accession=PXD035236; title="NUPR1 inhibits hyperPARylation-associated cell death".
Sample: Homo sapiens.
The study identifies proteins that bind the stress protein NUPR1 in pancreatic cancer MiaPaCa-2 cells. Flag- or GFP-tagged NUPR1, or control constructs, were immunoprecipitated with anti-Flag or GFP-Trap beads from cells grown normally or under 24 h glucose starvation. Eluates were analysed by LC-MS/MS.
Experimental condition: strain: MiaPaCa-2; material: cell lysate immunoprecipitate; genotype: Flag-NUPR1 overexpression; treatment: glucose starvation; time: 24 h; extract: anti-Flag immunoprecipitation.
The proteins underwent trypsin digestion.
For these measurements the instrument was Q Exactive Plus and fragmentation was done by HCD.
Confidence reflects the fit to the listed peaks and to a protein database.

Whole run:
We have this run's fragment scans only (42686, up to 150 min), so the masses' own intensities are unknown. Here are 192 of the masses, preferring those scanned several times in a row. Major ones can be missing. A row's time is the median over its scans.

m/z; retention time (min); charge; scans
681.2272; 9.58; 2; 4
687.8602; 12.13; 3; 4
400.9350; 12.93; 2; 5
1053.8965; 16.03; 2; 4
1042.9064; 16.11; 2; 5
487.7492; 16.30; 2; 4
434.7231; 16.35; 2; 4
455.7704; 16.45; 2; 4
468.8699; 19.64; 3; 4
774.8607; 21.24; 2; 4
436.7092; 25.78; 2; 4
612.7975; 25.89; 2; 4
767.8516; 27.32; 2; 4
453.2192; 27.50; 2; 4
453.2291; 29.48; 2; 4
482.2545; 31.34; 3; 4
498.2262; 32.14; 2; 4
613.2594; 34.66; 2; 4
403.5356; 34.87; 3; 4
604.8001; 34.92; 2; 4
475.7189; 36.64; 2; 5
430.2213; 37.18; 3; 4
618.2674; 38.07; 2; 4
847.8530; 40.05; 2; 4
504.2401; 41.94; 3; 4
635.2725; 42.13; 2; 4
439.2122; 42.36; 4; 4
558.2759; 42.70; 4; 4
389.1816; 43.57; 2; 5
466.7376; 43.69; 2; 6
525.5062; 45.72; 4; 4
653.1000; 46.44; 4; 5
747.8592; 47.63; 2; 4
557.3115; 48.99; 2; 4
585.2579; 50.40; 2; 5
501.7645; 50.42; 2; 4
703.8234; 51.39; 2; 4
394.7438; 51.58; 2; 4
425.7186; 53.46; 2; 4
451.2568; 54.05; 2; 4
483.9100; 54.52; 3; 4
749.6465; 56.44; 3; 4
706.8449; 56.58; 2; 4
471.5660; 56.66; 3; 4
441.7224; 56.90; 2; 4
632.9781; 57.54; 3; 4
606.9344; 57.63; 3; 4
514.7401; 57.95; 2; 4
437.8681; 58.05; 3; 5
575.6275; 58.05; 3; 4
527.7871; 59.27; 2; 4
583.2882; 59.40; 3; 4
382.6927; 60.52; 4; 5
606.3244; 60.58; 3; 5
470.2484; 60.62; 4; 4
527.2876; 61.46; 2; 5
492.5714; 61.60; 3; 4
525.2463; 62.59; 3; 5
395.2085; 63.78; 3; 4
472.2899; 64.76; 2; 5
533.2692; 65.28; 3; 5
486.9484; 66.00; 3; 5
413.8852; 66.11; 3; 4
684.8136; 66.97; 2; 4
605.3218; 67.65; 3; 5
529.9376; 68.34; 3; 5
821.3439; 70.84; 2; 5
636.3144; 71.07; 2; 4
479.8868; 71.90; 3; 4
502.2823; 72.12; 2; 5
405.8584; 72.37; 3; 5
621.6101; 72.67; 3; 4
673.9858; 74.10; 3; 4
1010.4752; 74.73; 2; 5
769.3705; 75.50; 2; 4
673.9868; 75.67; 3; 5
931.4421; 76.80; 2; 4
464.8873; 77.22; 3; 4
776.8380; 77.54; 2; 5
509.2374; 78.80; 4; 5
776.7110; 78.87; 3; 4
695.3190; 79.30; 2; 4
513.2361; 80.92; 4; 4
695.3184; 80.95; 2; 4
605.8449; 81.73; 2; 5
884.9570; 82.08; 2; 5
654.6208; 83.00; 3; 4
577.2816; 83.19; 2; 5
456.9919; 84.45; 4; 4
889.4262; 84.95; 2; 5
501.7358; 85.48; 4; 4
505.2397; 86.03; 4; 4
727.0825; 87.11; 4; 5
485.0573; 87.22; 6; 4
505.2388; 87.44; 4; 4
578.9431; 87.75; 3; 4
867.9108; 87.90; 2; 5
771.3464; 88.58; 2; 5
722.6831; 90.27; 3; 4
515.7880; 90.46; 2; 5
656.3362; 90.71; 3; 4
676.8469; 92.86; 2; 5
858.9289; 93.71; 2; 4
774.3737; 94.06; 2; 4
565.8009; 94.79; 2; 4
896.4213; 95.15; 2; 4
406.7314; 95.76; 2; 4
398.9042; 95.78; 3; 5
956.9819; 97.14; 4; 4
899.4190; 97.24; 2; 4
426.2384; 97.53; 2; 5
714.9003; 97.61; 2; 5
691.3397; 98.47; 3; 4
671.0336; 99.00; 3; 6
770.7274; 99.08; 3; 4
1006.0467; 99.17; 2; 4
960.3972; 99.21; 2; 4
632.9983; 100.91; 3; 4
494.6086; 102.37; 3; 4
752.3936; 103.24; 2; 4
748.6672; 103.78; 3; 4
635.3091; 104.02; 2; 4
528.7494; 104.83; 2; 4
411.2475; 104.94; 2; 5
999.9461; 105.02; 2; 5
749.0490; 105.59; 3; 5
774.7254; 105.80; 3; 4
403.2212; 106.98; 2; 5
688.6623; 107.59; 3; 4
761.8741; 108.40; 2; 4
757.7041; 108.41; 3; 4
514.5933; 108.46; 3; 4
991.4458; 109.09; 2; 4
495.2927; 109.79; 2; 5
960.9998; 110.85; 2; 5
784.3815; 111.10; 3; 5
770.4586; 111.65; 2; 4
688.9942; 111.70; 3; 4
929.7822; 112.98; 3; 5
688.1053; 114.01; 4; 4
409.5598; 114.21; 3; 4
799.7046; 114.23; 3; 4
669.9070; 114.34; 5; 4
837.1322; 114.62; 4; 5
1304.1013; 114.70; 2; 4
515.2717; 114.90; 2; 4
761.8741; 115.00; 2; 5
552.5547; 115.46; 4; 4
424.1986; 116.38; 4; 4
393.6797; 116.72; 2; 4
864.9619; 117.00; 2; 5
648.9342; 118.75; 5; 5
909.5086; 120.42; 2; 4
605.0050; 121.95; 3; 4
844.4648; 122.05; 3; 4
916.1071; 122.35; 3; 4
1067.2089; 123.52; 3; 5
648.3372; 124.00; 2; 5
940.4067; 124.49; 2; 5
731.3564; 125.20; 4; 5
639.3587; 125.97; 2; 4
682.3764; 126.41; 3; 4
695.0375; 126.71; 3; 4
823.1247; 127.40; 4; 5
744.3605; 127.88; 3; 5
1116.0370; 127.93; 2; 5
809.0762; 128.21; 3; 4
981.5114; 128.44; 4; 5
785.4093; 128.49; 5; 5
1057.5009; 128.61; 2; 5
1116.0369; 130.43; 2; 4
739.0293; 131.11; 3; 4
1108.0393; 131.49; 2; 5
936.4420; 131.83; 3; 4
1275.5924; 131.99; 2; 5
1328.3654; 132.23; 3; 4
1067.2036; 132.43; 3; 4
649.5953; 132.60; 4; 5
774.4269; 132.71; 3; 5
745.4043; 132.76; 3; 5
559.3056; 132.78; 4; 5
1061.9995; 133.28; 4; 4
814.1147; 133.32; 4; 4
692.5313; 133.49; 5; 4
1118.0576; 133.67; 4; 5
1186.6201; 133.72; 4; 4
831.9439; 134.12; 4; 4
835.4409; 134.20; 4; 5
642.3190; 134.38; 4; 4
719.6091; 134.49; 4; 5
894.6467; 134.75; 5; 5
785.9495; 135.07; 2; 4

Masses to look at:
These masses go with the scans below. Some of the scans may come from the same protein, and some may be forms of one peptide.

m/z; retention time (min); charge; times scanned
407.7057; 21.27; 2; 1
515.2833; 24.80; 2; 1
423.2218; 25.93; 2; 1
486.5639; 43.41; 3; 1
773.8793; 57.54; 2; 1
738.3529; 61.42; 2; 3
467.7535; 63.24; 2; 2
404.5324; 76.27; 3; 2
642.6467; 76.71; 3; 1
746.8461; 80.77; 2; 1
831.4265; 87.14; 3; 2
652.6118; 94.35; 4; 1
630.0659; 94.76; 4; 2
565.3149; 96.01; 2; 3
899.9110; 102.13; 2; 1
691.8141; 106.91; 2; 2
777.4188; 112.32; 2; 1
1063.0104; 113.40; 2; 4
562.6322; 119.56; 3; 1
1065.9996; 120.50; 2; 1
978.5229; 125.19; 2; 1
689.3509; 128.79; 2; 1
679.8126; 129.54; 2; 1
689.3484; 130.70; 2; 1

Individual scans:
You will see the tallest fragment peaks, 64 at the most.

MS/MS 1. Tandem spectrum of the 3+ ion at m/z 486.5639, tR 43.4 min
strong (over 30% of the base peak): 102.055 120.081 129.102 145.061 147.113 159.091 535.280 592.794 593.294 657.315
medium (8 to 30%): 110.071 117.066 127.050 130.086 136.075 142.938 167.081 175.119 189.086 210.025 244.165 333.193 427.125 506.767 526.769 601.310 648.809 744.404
Peak annotations:
- 102.055: imm E
- 117.066: a2
- 127.050: b2-H2O
- 129.102: y1-H2O
- 130.086: y1-NH3
- 145.061: b2
- 147.113: y1
- 159.091: imm W
- 333.193: y2
- 506.767: y8^2+
- 526.769: y9-NH3^2+
- 535.280: y9^2+
- 592.794: y10^2+
- 593.294: y10^2+ 13C
- 657.315: y11^2+
Leading candidate: GSEDGPRPQSNWK
Assignment confidence: 99%

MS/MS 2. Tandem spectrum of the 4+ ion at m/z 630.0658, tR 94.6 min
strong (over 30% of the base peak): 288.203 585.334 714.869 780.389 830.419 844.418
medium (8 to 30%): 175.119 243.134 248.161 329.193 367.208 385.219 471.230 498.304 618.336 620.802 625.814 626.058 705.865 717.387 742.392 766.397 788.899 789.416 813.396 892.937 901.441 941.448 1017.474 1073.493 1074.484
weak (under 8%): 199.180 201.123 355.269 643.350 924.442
Peak annotations:
- 201.123: int(SI)
- 243.134: int(LE)
- 248.161: y2
- 355.269: b3
- 367.208: y3-H2O
- 385.219: y3
- 471.230: y8-NH3^2+
- 498.304: y4
- 585.334: y5
- 625.814: precursor-NH3^4+
- 705.865: b13-H2O^2+
- 714.869: b13^2+
- 780.389: b14^2+
- 813.396: y7-NH3
- 830.419: y7
- 844.418: b15^2+
- 901.441: b16^2+
- 924.442: y16^2+
- 941.448: y8-NH3
- 1017.474: y18^2+
Leading candidate: KLLEGEESRLESGMQNMSIHTK
Assignment confidence: 99%

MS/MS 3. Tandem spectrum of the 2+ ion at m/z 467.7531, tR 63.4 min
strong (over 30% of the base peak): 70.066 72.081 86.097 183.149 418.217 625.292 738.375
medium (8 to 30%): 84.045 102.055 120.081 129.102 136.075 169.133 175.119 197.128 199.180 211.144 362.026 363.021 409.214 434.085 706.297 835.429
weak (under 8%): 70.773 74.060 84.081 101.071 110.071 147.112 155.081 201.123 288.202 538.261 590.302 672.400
Peak annotations:
- 70.066: imm P
- 72.081: imm V
- 84.045: imm E-H2O
- 86.097: imm L/I
- 102.055: imm E
- 136.075: imm Y
- 169.133: a2
- 175.119: y1
- 183.149: int(PL-CO)
- 197.128: b2
- 201.123: int(LS)
- 211.144: int(PL)
- 409.214: y7-H2O^2+
- 418.217: y7^2+
- 538.261: y4
- 625.292: y5
- 738.375: y6
- 835.429: y7
Leading candidate: VPLSAYER
Assignment confidence: 99%

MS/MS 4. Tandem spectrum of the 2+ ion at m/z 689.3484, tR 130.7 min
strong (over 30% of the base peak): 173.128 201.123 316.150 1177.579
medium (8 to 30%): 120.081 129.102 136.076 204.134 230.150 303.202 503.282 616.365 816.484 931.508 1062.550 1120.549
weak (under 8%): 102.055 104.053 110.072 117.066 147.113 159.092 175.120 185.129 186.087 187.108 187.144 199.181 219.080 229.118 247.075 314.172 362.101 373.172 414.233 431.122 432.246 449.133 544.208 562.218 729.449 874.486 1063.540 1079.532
Peak annotations:
- 102.055: imm E
- 104.053: imm M
- 173.128: a2
- 185.129: int(IA)
- 187.108: y1-NH3
- 201.123: b2
- 204.134: y1
- 219.080: int(DM-CO)
- 229.118: int(LD)
- 247.075: int(DM)
- 303.202: y2
- 314.172: int(IAE)
- 316.150: b3
- 362.101: int(DMD)
- 414.233: y3-H2O
- 432.246: y3
- 449.133: int(DMDS)
- 503.282: y4
- 544.208: b5-H2O
- 562.218: b5
- 616.365: y5
- 729.449: y6
- 816.484: y7
- 931.508: y8
- 1062.550: y9
- 1177.579: y10
Leading candidate: SLDMDSIIAEVK[+57.0215]
Assignment confidence: 65%

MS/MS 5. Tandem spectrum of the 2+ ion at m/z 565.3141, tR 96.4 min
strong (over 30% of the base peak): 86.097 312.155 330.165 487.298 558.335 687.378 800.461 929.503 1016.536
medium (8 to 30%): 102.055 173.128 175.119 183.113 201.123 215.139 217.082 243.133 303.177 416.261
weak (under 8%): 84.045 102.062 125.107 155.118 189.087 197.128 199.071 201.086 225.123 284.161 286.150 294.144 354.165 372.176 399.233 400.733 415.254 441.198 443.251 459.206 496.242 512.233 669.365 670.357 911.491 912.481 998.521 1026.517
Peak annotations:
- 84.045: imm E-H2O
- 86.097: imm L/I
- 102.055: imm E
- 173.128: a2
- 175.119: y1
- 183.113: b2-H2O
- 189.087: int(SE-CO)
- 199.071: int(SE-H2O)
- 201.086: int(EA)
- 201.123: b2
- 215.139: int(EL-CO)
- 217.082: int(SE)
- 225.123: int(EL-H2O)
- 243.133: int(EL)
- 286.150: y2-NH3
- 303.177: y2
- 312.155: b3-H2O
- 330.165: b3
- 354.165: int(ELE-H2O)
- 372.176: int(ELE)
- 399.233: y3-NH3
- 400.733: y7^2+
- 415.254: a4
- 416.261: y3
- 443.251: b4
- 459.206: int(SELE)
- 487.298: y4
- 558.335: y5
- 669.365: y6-H2O
- 670.357: y6-NH3
- 687.378: y6
- 800.461: y7
- 911.491: y8-H2O
- 912.481: y8-NH3
- 929.503: y8
- 998.521: y9-H2O
- 1016.536: y9
Leading candidate: LSELEAALQR
Assignment confidence: 99%

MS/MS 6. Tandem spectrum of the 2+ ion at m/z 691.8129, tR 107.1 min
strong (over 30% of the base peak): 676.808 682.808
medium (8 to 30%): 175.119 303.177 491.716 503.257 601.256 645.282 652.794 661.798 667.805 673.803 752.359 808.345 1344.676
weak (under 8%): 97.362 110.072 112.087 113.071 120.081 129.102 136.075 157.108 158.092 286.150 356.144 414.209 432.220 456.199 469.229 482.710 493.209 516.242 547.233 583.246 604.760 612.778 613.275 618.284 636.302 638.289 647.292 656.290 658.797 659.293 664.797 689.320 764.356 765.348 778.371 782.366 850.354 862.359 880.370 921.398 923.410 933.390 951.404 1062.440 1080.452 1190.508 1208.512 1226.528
Peak annotations: none made
Leading candidate: no peptide assigned

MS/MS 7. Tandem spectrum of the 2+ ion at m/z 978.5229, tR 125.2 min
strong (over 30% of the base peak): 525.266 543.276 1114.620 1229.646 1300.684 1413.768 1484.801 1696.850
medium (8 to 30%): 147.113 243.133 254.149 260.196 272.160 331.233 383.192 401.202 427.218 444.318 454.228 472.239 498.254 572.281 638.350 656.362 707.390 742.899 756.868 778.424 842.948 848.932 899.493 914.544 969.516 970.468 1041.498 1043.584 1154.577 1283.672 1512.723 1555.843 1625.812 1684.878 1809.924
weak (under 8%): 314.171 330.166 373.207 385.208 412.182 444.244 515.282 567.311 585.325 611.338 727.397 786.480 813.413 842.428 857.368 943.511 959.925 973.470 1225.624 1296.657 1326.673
Peak annotations:
- 147.113: y1
- 243.133: int(LE)
- 254.149: b3-H2O
- 260.196: y2
- 272.160: b3
- 314.171: int(LEA)
- 330.166: int(SLE)
- 331.233: y3
- 373.207: a4
- 383.192: b4-H2O
- 385.208: int(LEAA)
- 401.202: b4
- 444.244: a5
- 444.318: y4
- 454.228: b5-H2O
- 472.239: b5
- 515.282: a6
- 525.266: b6-H2O
- 543.276: b6
- 638.350: b7-H2O
- 656.362: b7
- 707.390: y13^2+
- 727.397: b8
- 742.899: y14^2+
- 756.868: b15^2+
- 778.424: y15^2+
- 786.480: y7
- 813.413: b16^2+
- 842.428: b9
- 842.948: y16^2+
- 848.932: b17^2+
- 899.493: y17^2+
- 914.544: y8
- 969.516: precursor-H2O^2+
- 1043.584: y9
- 1114.620: y10
- 1229.646: y11
- 1300.684: y12
- 1326.673: b13
- 1413.768: y13
- 1484.801: y14
- 1512.723: b15
- 1555.843: y15
- 1625.812: b16
- 1684.878: y16
- 1696.850: b17
- 1809.924: b18
Leading candidate: ASLEAAIADAEQRGELAIK
Assignment confidence: 99%

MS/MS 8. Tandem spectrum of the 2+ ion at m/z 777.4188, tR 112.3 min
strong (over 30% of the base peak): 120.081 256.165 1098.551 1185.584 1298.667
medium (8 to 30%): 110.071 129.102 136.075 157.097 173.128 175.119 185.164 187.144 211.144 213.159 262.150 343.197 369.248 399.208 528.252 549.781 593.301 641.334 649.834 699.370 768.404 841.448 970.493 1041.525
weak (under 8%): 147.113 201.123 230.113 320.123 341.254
Peak annotations:
- 110.071: imm H
- 129.102: a2
- 157.097: b2
- 173.128: int(LS-CO)
- 175.119: y1
- 185.164: int(VL-CO)
- 201.123: int(LS)
- 213.159: int(VL)
- 256.165: b3
- 262.150: y2
- 341.254: a4
- 369.248: b4
- 399.208: y3
- 528.252: y4
- 549.781: y10^2+
- 593.301: y11^2+
- 641.334: y5
- 649.834: y12^2+
- 699.370: y13^2+
- 768.404: precursor-H2O^2+
- 841.448: y7
- 970.493: y8
- 1041.525: y9
- 1098.551: y10
- 1185.584: y11
- 1298.667: y12
Leading candidate: GVVLSGAESLLEHSR
Assignment confidence: 99%

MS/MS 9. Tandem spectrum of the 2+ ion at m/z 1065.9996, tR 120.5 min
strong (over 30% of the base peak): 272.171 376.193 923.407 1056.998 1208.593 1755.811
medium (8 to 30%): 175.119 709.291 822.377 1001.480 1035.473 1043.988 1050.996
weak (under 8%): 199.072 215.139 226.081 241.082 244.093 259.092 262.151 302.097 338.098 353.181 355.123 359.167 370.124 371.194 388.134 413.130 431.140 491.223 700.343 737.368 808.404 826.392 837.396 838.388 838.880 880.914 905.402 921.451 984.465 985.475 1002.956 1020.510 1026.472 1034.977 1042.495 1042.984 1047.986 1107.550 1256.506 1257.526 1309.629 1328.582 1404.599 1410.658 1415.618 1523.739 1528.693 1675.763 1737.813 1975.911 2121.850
Peak annotations: none made
Leading candidate: unassigned

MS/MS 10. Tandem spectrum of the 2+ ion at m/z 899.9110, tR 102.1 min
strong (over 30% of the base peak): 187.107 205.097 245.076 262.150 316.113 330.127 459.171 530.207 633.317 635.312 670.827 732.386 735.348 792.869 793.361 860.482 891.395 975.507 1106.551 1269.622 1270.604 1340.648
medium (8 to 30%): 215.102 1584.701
Peak annotations:
- 187.107: a2
- 215.102: b2
- 245.076: int(DE)
- 262.150: y2
- 316.113: int(DEA)
- 330.127: b3
- 459.171: b4
- 530.207: b5
- 633.317: y5
- 635.312: y10^2+
- 670.827: y11^2+
- 732.386: y6
- 735.348: y12^2+
- 792.869: y13^2+
- 860.482: y7
- 891.395: precursor-NH3^2+
- 975.507: y8
- 1106.551: y9
- 1269.622: y10
- 1340.648: y11
Leading candidate: DVDEAYMN[+0.9840]KVELESR
Assignment confidence: 99%

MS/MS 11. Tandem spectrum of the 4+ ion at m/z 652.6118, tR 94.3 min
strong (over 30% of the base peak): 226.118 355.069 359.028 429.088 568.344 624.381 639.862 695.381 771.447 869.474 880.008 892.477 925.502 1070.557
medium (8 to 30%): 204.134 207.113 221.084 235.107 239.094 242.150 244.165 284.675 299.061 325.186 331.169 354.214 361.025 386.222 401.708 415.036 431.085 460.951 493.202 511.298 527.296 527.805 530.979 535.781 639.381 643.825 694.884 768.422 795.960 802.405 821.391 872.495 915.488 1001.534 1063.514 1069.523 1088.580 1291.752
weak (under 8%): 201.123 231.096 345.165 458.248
Peak annotations:
- 204.134: y2
- 226.118: int(PGA)
- 354.214: int(PQK)
- 386.222: b7^2+
- 511.298: b5
- 527.296: y12^2+
- 535.781: b10-H2O^2+
- 624.381: b6
- 639.862: y14^2+
- 694.884: y15-H2O^2+
- 695.381: y15-NH3^2+
- 771.447: b7
- 872.495: b8
- 925.502: y11
- 1001.534: b9
- 1070.557: b10-H2O
- 1088.580: b10
Leading candidate: RPVSAIFTESIQPQKPGPGAAATVGK
Assignment confidence: 90%

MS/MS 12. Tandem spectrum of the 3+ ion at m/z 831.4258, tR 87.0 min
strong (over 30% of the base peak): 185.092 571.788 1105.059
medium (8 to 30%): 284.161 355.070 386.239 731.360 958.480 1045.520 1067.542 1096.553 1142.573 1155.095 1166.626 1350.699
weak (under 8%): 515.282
Peak annotations:
- 185.092: b2
- 284.161: b3
- 386.239: y4
- 515.282: y5
- 571.788: y12^2+
- 731.360: y7
- 958.480: y10
- 1045.520: y11
- 1096.553: y23-NH3^2+
- 1105.059: y23^2+
- 1142.573: y12
- 1166.626: b12
- 1350.699: b14
Leading candidate: SPVPSLRPSSTGPSPSGGLSEEPAAK
Assignment confidence: 90%

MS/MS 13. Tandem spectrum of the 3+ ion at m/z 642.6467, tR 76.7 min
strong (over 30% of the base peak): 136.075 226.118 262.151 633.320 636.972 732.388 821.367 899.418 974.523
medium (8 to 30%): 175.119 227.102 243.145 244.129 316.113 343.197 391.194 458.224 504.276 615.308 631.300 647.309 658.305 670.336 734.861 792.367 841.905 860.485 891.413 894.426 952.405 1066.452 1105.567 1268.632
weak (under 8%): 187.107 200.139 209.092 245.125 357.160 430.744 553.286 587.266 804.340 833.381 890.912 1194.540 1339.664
Against scan 10, this peptide measures about 127.11 Da heavier. Shared peaks include that scan's y2, y5, y6 and y7.
Peak annotations:
- 136.075: imm Y
- 175.119: y1
- 226.118: b2-H2O
- 227.102: b2-NH3
- 243.145: int(NK)
- 244.129: b2
- 245.125: y2-NH3
- 262.151: y2
- 316.113: int(DEA)
- 343.197: b3
- 391.194: y3
- 430.744: y7^2+
- 458.224: b4
- 504.276: y4
- 553.286: y9^2+
- 587.266: b5
- 615.308: y5-H2O
- 633.320: y5
- 636.972: precursor-NH3^3+
- 647.309: b11^2+
- 658.305: b6
- 670.336: y11^2+
- 732.388: y6
- 734.861: y12^2+
- 792.367: y13^2+
- 804.340: b7-NH3
- 821.367: b7
- 841.905: y14^2+
- 860.485: y7
- 890.912: y15-NH3^2+
- 891.413: y15-NH3^2+ 13C
- 899.418: y15^2+
- 952.405: b8
- 974.523: y8
- 1066.452: b9
- 1105.567: y9
- 1194.540: b10
- 1268.632: y10
- 1339.664: y11
Leading candidate: KDVDEAYMNKVELESR
Assignment confidence: 99%

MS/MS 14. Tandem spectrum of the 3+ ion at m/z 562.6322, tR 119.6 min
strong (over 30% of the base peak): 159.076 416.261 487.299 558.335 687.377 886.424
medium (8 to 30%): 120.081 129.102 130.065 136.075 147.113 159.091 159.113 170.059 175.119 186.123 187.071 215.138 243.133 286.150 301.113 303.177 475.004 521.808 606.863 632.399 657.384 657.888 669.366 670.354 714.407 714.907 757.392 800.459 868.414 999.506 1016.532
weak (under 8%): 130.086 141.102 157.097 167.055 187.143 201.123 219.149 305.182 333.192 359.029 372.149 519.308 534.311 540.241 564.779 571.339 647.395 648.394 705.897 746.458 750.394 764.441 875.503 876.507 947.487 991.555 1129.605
Compared with scan 5, the neutral mass is about 556.26 Da heavier. The peaks in common include that scan's y1, y2, y3, y4, y5, y6, y7 and y9. Shifted by that mass: scan 5's b3 to 886.424 (b8 here), b4 to 999.506 (b9 here).
Peak annotations:
- 159.076: a2
- 175.119: y1
- 187.071: b2
- 201.123: int(LS)
- 215.138: int(EL-CO)
- 243.133: int(EL)
- 286.150: y2-NH3
- 301.113: b3
- 303.177: y2
- 372.149: b4
- 416.261: y3
- 487.299: y4
- 540.241: b5-NH3
- 558.335: y5
- 564.779: b10^2+
- 669.366: y6-H2O
- 670.354: b6
- 687.377: y6
- 800.459: y7
- 868.414: b8-H2O
- 886.424: b8
- 999.506: b9
- 1016.532: y9
Leading candidate: DANAK[+57.0215]LSELEAALQR
Assignment confidence: 75%

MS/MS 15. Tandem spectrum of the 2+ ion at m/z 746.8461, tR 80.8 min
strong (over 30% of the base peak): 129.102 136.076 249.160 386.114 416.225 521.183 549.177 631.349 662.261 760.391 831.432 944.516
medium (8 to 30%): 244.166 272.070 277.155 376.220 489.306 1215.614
Peak annotations:
- 136.076: imm Y
- 249.160: int(YL-CO)
- 272.070: b2
- 277.155: int(YL)
- 386.114: b3
- 416.225: y4
- 521.183: a4
- 549.177: b4
- 631.349: y6
- 662.261: b5
- 760.391: y7
- 831.432: y8
- 944.516: y9
Leading candidate: C[+57.0215]Q[-17.0265]NYLAESKPSGR
Assignment confidence: 60%
Could also be: C[+57.0215]QN[-17.0265]YLAESKPSGR (prob. 15%)
The site of the modification is ambiguous.

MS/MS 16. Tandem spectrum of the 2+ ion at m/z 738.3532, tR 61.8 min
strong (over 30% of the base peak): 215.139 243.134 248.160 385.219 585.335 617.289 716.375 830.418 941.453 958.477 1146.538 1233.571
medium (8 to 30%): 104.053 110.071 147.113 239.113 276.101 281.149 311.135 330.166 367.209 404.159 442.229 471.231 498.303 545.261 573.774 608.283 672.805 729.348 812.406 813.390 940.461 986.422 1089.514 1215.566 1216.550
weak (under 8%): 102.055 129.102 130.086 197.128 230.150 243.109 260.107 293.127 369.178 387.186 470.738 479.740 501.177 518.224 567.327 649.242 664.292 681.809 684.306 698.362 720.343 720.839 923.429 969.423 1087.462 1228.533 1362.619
Relative to scan 2, the neutral mass is about 1041.54 Da lighter. Recurring here: scan 2's y2, y3, y4, y5 and y7.
Peak annotations:
- 102.055: imm E
- 104.053: imm M
- 110.071: imm H
- 129.102: y1-H2O
- 130.086: y1-NH3
- 147.113: y1
- 215.139: a2
- 230.150: y2-H2O
- 239.113: int(HT)
- 243.109: int(QN)
- 243.134: b2
- 248.160: y2
- 260.107: int(MQ)
- 276.101: int(SGM)
- 330.166: b3
- 367.209: y3-H2O
- 369.178: b4-H2O
- 385.219: y3
- 387.186: b4
- 404.159: int(SGMQ)
- 470.738: y8-H2O^2+
- 471.231: y8-NH3^2+
- 479.740: y8^2+
- 498.303: y4
- 518.224: b5
- 545.261: y9^2+
- 567.327: y5-H2O
- 573.774: y10^2+
- 585.335: y5
- 608.283: y11-H2O^2+
- 617.289: y11^2+
- 672.805: y12-H2O^2+
- 681.809: y12^2+
- 698.362: y6-H2O
- 716.375: y6
- 729.348: precursor-H2O^2+
- 812.406: y7-H2O
- 813.390: y7-NH3
- 830.418: y7
- 940.461: y8-H2O
- 941.453: y8-NH3
- 958.477: y8
- 1089.514: y9
- 1146.538: y10
- 1215.566: y11-H2O
- 1216.550: y11-NH3
- 1228.533: b11
- 1233.571: y11
- 1362.619: y12
Leading candidate: LESGMQNMSIHTK
Assignment confidence: 99%

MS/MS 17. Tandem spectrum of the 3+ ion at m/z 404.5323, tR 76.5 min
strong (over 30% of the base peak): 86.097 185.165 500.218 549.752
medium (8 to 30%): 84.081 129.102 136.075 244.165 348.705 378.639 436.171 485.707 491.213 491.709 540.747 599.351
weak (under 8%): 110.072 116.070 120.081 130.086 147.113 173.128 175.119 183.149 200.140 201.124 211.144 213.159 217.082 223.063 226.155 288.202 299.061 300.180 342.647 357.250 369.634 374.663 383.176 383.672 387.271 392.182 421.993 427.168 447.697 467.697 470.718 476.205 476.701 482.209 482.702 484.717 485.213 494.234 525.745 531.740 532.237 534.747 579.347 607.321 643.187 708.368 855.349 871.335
Peak annotations:
- 84.081: imm K-NH3
- 86.097: imm L/I
- 129.102: y1-H2O
- 130.086: y1-NH3
- 147.113: y1
- 183.149: int(LP-CO)
- 185.165: a2
- 211.144: int(LP)
- 213.159: b2
- 217.082: int(SE)
- 226.155: y2-H2O
- 244.165: y2
- 357.250: y3
- 383.176: y7-H2O^2+
- 383.672: y7-NH3^2+
- 392.182: y7^2+
- 447.697: y8-H2O^2+
- 491.213: y9-H2O^2+
- 491.709: y9-NH3^2+
- 500.218: y9^2+
- 540.747: y10-H2O^2+
- 549.752: y10^2+
Leading candidate: LVSESSDVLPK with a calcium ion in place of two protons (+37.947 Da) (unlocalised)
Assignment confidence: 90%

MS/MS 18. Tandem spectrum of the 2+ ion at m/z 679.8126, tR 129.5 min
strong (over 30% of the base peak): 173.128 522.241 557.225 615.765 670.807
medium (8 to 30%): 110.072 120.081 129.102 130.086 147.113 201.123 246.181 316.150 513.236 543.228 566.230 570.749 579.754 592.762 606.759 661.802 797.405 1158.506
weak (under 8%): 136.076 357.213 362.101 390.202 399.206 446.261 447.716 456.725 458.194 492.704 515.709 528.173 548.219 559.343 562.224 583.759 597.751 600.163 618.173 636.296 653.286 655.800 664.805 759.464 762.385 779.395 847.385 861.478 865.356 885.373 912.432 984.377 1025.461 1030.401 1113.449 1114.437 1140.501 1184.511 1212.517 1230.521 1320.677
Peak annotations:
- 129.102: y1-H2O
- 130.086: y1-NH3
- 147.113: y1
- 173.128: a2
- 201.123: b2
- 246.181: y2
- 316.150: b3
- 357.213: y3-H2O
- 446.261: y4
- 447.716: y8-H2O^2+
- 456.725: y8^2+
- 513.236: y9-H2O^2+
- 522.241: y9^2+
- 559.343: y5
- 570.749: y10-H2O^2+
- 579.754: y10^2+
- 600.163: b5
- 636.296: y11^2+
- 670.807: precursor-H2O^2+
- 759.464: y7
- 912.432: y8
- 1025.461: y9-H2O
- 1113.449: b10
- 1140.501: y10-H2O
- 1158.506: y10
- 1184.511: a11
- 1212.517: b11
Leading candidate: SLDMDSIIAEVK with a calcium ion in place of two protons (+37.947 Da); the site is not settled
Assignment confidence: 90%

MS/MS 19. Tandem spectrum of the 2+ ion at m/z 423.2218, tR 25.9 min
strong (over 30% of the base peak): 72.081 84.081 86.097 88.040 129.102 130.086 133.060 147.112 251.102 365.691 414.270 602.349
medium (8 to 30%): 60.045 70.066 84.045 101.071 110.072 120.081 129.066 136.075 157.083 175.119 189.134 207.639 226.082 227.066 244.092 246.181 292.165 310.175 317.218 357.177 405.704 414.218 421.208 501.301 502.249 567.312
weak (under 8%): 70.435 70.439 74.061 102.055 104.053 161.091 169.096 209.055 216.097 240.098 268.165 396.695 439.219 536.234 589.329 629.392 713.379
Peak annotations:
- 60.045: imm S
- 70.066: imm P
- 72.081: imm V
- 74.061: imm T
- 84.045: imm Q-NH3
- 84.081: imm K-NH3
- 88.040: a1
- 101.071: imm Q
- 129.102: y1-H2O
- 130.086: y1-NH3
- 147.112: y1
- 207.639: y4^2+
- 216.097: a2
- 226.082: b2-H2O
- 227.066: b2-NH3
- 244.092: b2
- 246.181: y2
- 268.165: int(PAV)
- 317.218: y3
- 357.177: int(TSPA)
- 414.218: precursor-H2O^2+
- 414.270: y4
- 501.301: y5
- 602.349: y6
- 713.379: y7-NH3
Leading candidate: DQTSPAVK
Assignment confidence: 99%

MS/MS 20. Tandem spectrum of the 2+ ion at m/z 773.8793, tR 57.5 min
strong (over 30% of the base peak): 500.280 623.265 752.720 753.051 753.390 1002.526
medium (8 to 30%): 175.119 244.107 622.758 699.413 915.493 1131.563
Peak annotations:
- 175.119: y1
- 244.107: b2
- 500.280: y4
- 699.413: y6
- 915.493: y8
- 1002.526: y9
- 1131.563: y10
Leading candidate: GWTAESSEAKPEVR
Assignment confidence: 99%

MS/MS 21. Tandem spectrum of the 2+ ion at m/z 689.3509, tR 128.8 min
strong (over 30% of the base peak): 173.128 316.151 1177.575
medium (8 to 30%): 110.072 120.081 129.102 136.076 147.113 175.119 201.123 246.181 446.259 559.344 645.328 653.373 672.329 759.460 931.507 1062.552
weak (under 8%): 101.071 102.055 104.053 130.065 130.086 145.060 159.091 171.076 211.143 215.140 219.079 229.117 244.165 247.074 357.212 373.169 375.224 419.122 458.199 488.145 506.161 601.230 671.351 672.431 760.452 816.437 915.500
Against scan 18, the neutral mass is about 19.08 Da heavier. Shared peaks include scan 18's b2, b3, y1, y2, y4, y5 and y7. Shifted by that mass: that scan's y8 to 931.507, y10 to 1177.575.
Peak annotations:
- 102.055: imm E
- 104.053: imm M
- 129.102: y1-H2O
- 130.086: y1-NH3
- 147.113: y1
- 173.128: a2
- 201.123: b2
- 219.079: int(DM-CO)
- 229.117: int(LD)
- 246.181: y2
- 247.074: int(DM)
- 316.151: b3
- 357.212: y3-H2O
- 373.169: int(D[+57.0215]SI)
- 375.224: y3
- 419.122: int(DMD[+57.0215])
- 446.259: y4
- 559.344: y5
- 601.230: b5-H2O
- 672.431: y6
- 759.460: y7
- 931.507: y8
- 1062.552: y9
- 1177.575: y10
Leading candidate: SLDMD[+57.0215]SIIAEVK
Assignment confidence: 75%

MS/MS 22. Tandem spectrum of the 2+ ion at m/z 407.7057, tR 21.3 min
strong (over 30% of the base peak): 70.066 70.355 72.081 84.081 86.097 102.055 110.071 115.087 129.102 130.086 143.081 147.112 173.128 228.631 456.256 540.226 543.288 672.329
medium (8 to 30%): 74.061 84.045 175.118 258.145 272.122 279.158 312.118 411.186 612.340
Peak annotations:
- 70.066: imm P
- 84.045: imm E-H2O
- 102.055: imm E
- 115.087: a2
- 143.081: b2
- 175.118: y1
- 228.631: y4^2+
- 272.122: b3
- 456.256: y4
- 543.288: y5
- 672.329: y6
Leading candidate: AAESPSPR
Assignment confidence: 95%

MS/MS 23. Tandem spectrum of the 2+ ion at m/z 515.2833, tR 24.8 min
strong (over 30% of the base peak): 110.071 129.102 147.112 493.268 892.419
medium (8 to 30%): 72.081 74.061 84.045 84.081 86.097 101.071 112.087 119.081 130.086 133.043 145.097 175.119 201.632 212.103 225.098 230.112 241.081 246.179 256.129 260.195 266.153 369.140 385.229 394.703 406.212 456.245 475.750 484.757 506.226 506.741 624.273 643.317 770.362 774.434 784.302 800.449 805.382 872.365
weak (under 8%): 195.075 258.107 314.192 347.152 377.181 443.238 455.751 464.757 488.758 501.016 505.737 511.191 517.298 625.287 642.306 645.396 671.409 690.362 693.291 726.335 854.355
Peak annotations:
- 74.061: imm T
- 84.045: imm E-H2O
- 84.081: imm K-NH3
- 86.097: imm L/I
- 101.071: imm Q
- 129.102: y1-H2O
- 130.086: y1-NH3
- 147.112: y1
- 256.129: b2
- 260.195: y2
- 314.192: y5-H2O^2+
- 443.238: y7-NH3^2+
- 517.298: y4
- 625.287: b5-NH3
- 642.306: b5
- 645.396: y5
- 770.362: b6
- 774.434: y6
Leading candidate: [+26.0157]-TQEKEQIK
Assignment confidence: 55%

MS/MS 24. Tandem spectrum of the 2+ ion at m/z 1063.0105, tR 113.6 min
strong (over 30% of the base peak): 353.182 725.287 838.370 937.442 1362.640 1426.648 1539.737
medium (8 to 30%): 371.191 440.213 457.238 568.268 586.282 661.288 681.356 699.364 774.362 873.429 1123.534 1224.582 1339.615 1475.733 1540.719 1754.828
Peak annotations:
- 353.182: b3-H2O
- 371.191: b3
- 440.213: b4-H2O
- 457.238: int(LQSQ)
- 568.268: b5-H2O
- 586.282: b5
- 661.288: y6-CH4SO
- 681.356: b6-H2O
- 699.364: b6
- 725.287: y6
- 838.370: y7
- 937.442: y8
- 1123.534: y10
- 1224.582: y11
- 1339.615: y12
- 1362.640: y13-CH4SO
- 1426.648: y13
- 1475.733: y14-CH4SO
- 1539.737: y14
- 1754.828: y16
Leading candidate: ELQSQISDTSVVLSM[+15.9949]DNSR
Assignment confidence: 99%

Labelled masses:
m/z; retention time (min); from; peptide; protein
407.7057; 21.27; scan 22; AAESPSPR; KIAA1671
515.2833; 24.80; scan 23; [+26.0157]-TQEKEQIK (uncertain); KRT8 (or a close relative), if the peptide is right
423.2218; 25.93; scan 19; DQTSPAVK; KIAA1671
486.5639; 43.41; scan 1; GSEDGPRPQSNWK; KIAA1671
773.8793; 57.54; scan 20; GWTAESSEAKPEVR; KIAA1671
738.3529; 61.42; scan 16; LESGMQNMSIHTK; KRT8 (or a close relative)
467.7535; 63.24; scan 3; VPLSAYER; SRRM2
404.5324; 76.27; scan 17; LVSESSDVLPK + a calcium ion in place of two protons (+37.947 Da) (site open); KRT8 (or a close relative)
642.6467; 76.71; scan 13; KDVDEAYMNKVELESR; KRT8 (or a close relative)
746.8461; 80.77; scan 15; C[+57.0215]Q[-17.0265]NYLAESKPSGR (uncertain); KIAA1671, if the peptide is right
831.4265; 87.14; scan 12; SPVPSLRPSSTGPSPSGGLSEEPAAK; KIAA1671
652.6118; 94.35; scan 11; RPVSAIFTESIQPQKPGPGAAATVGK; KIAA1671
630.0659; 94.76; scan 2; KLLEGEESRLESGMQNMSIHTK; KRT8 (or a close relative)
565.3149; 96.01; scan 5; LSELEAALQR; KRT8 (or a close relative)
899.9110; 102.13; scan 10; DVDEAYMN[+0.9840]KVELESR; KRT8 (or a close relative)
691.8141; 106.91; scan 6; unlabelled; -
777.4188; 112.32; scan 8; GVVLSGAESLLEHSR; KIAA1671
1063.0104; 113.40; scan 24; ELQSQISDTSVVLSM[+15.9949]DNSR; KRT8 (or a close relative)
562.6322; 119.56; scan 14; DANAK[+57.0215]LSELEAALQR (uncertain); KRT8 (or a close relative), if the peptide is right
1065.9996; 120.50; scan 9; unlabelled; -
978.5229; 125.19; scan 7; ASLEAAIADAEQRGELAIK; KRT8 (or a close relative)
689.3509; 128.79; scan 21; SLDMD[+57.0215]SIIAEVK (uncertain); KRT8 (or a close relative), if the peptide is right
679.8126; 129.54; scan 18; SLDMDSIIAEVK plus a calcium ion in place of two protons (+37.947 Da), site not determined; KRT8 (or a close relative)
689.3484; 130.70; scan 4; SLDMDSIIAEVK[+57.0215] (uncertain); KRT8 (or a close relative), if the peptide is right

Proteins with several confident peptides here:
- Scans 1, 8, 11, 12, 19, 20 and 22: 7 peptides of Uncharacterized protein KIAA1671 (KIAA1671, Q9BY89). These scans cover residues 79-104, 241-266, 399-406, 485-498, 1009-1016, 1042-1056 and 1135-1147 of its 1806 residues. Scan 15 may belong here too.
- Scans 2, 5, 7, 10, 13, 16, 17, 18 and 24: 9 peptides of Keratin, type II cytoskeletal 8 (KRT8, P05787). These scans cover residues 198-213, 234-264, 329-347, 353-362, 393-414 and 473-483 of its 483 residues. 1 of the peptides could also come from a close relative. Scans 4, 14, 21 and 23 may belong here too.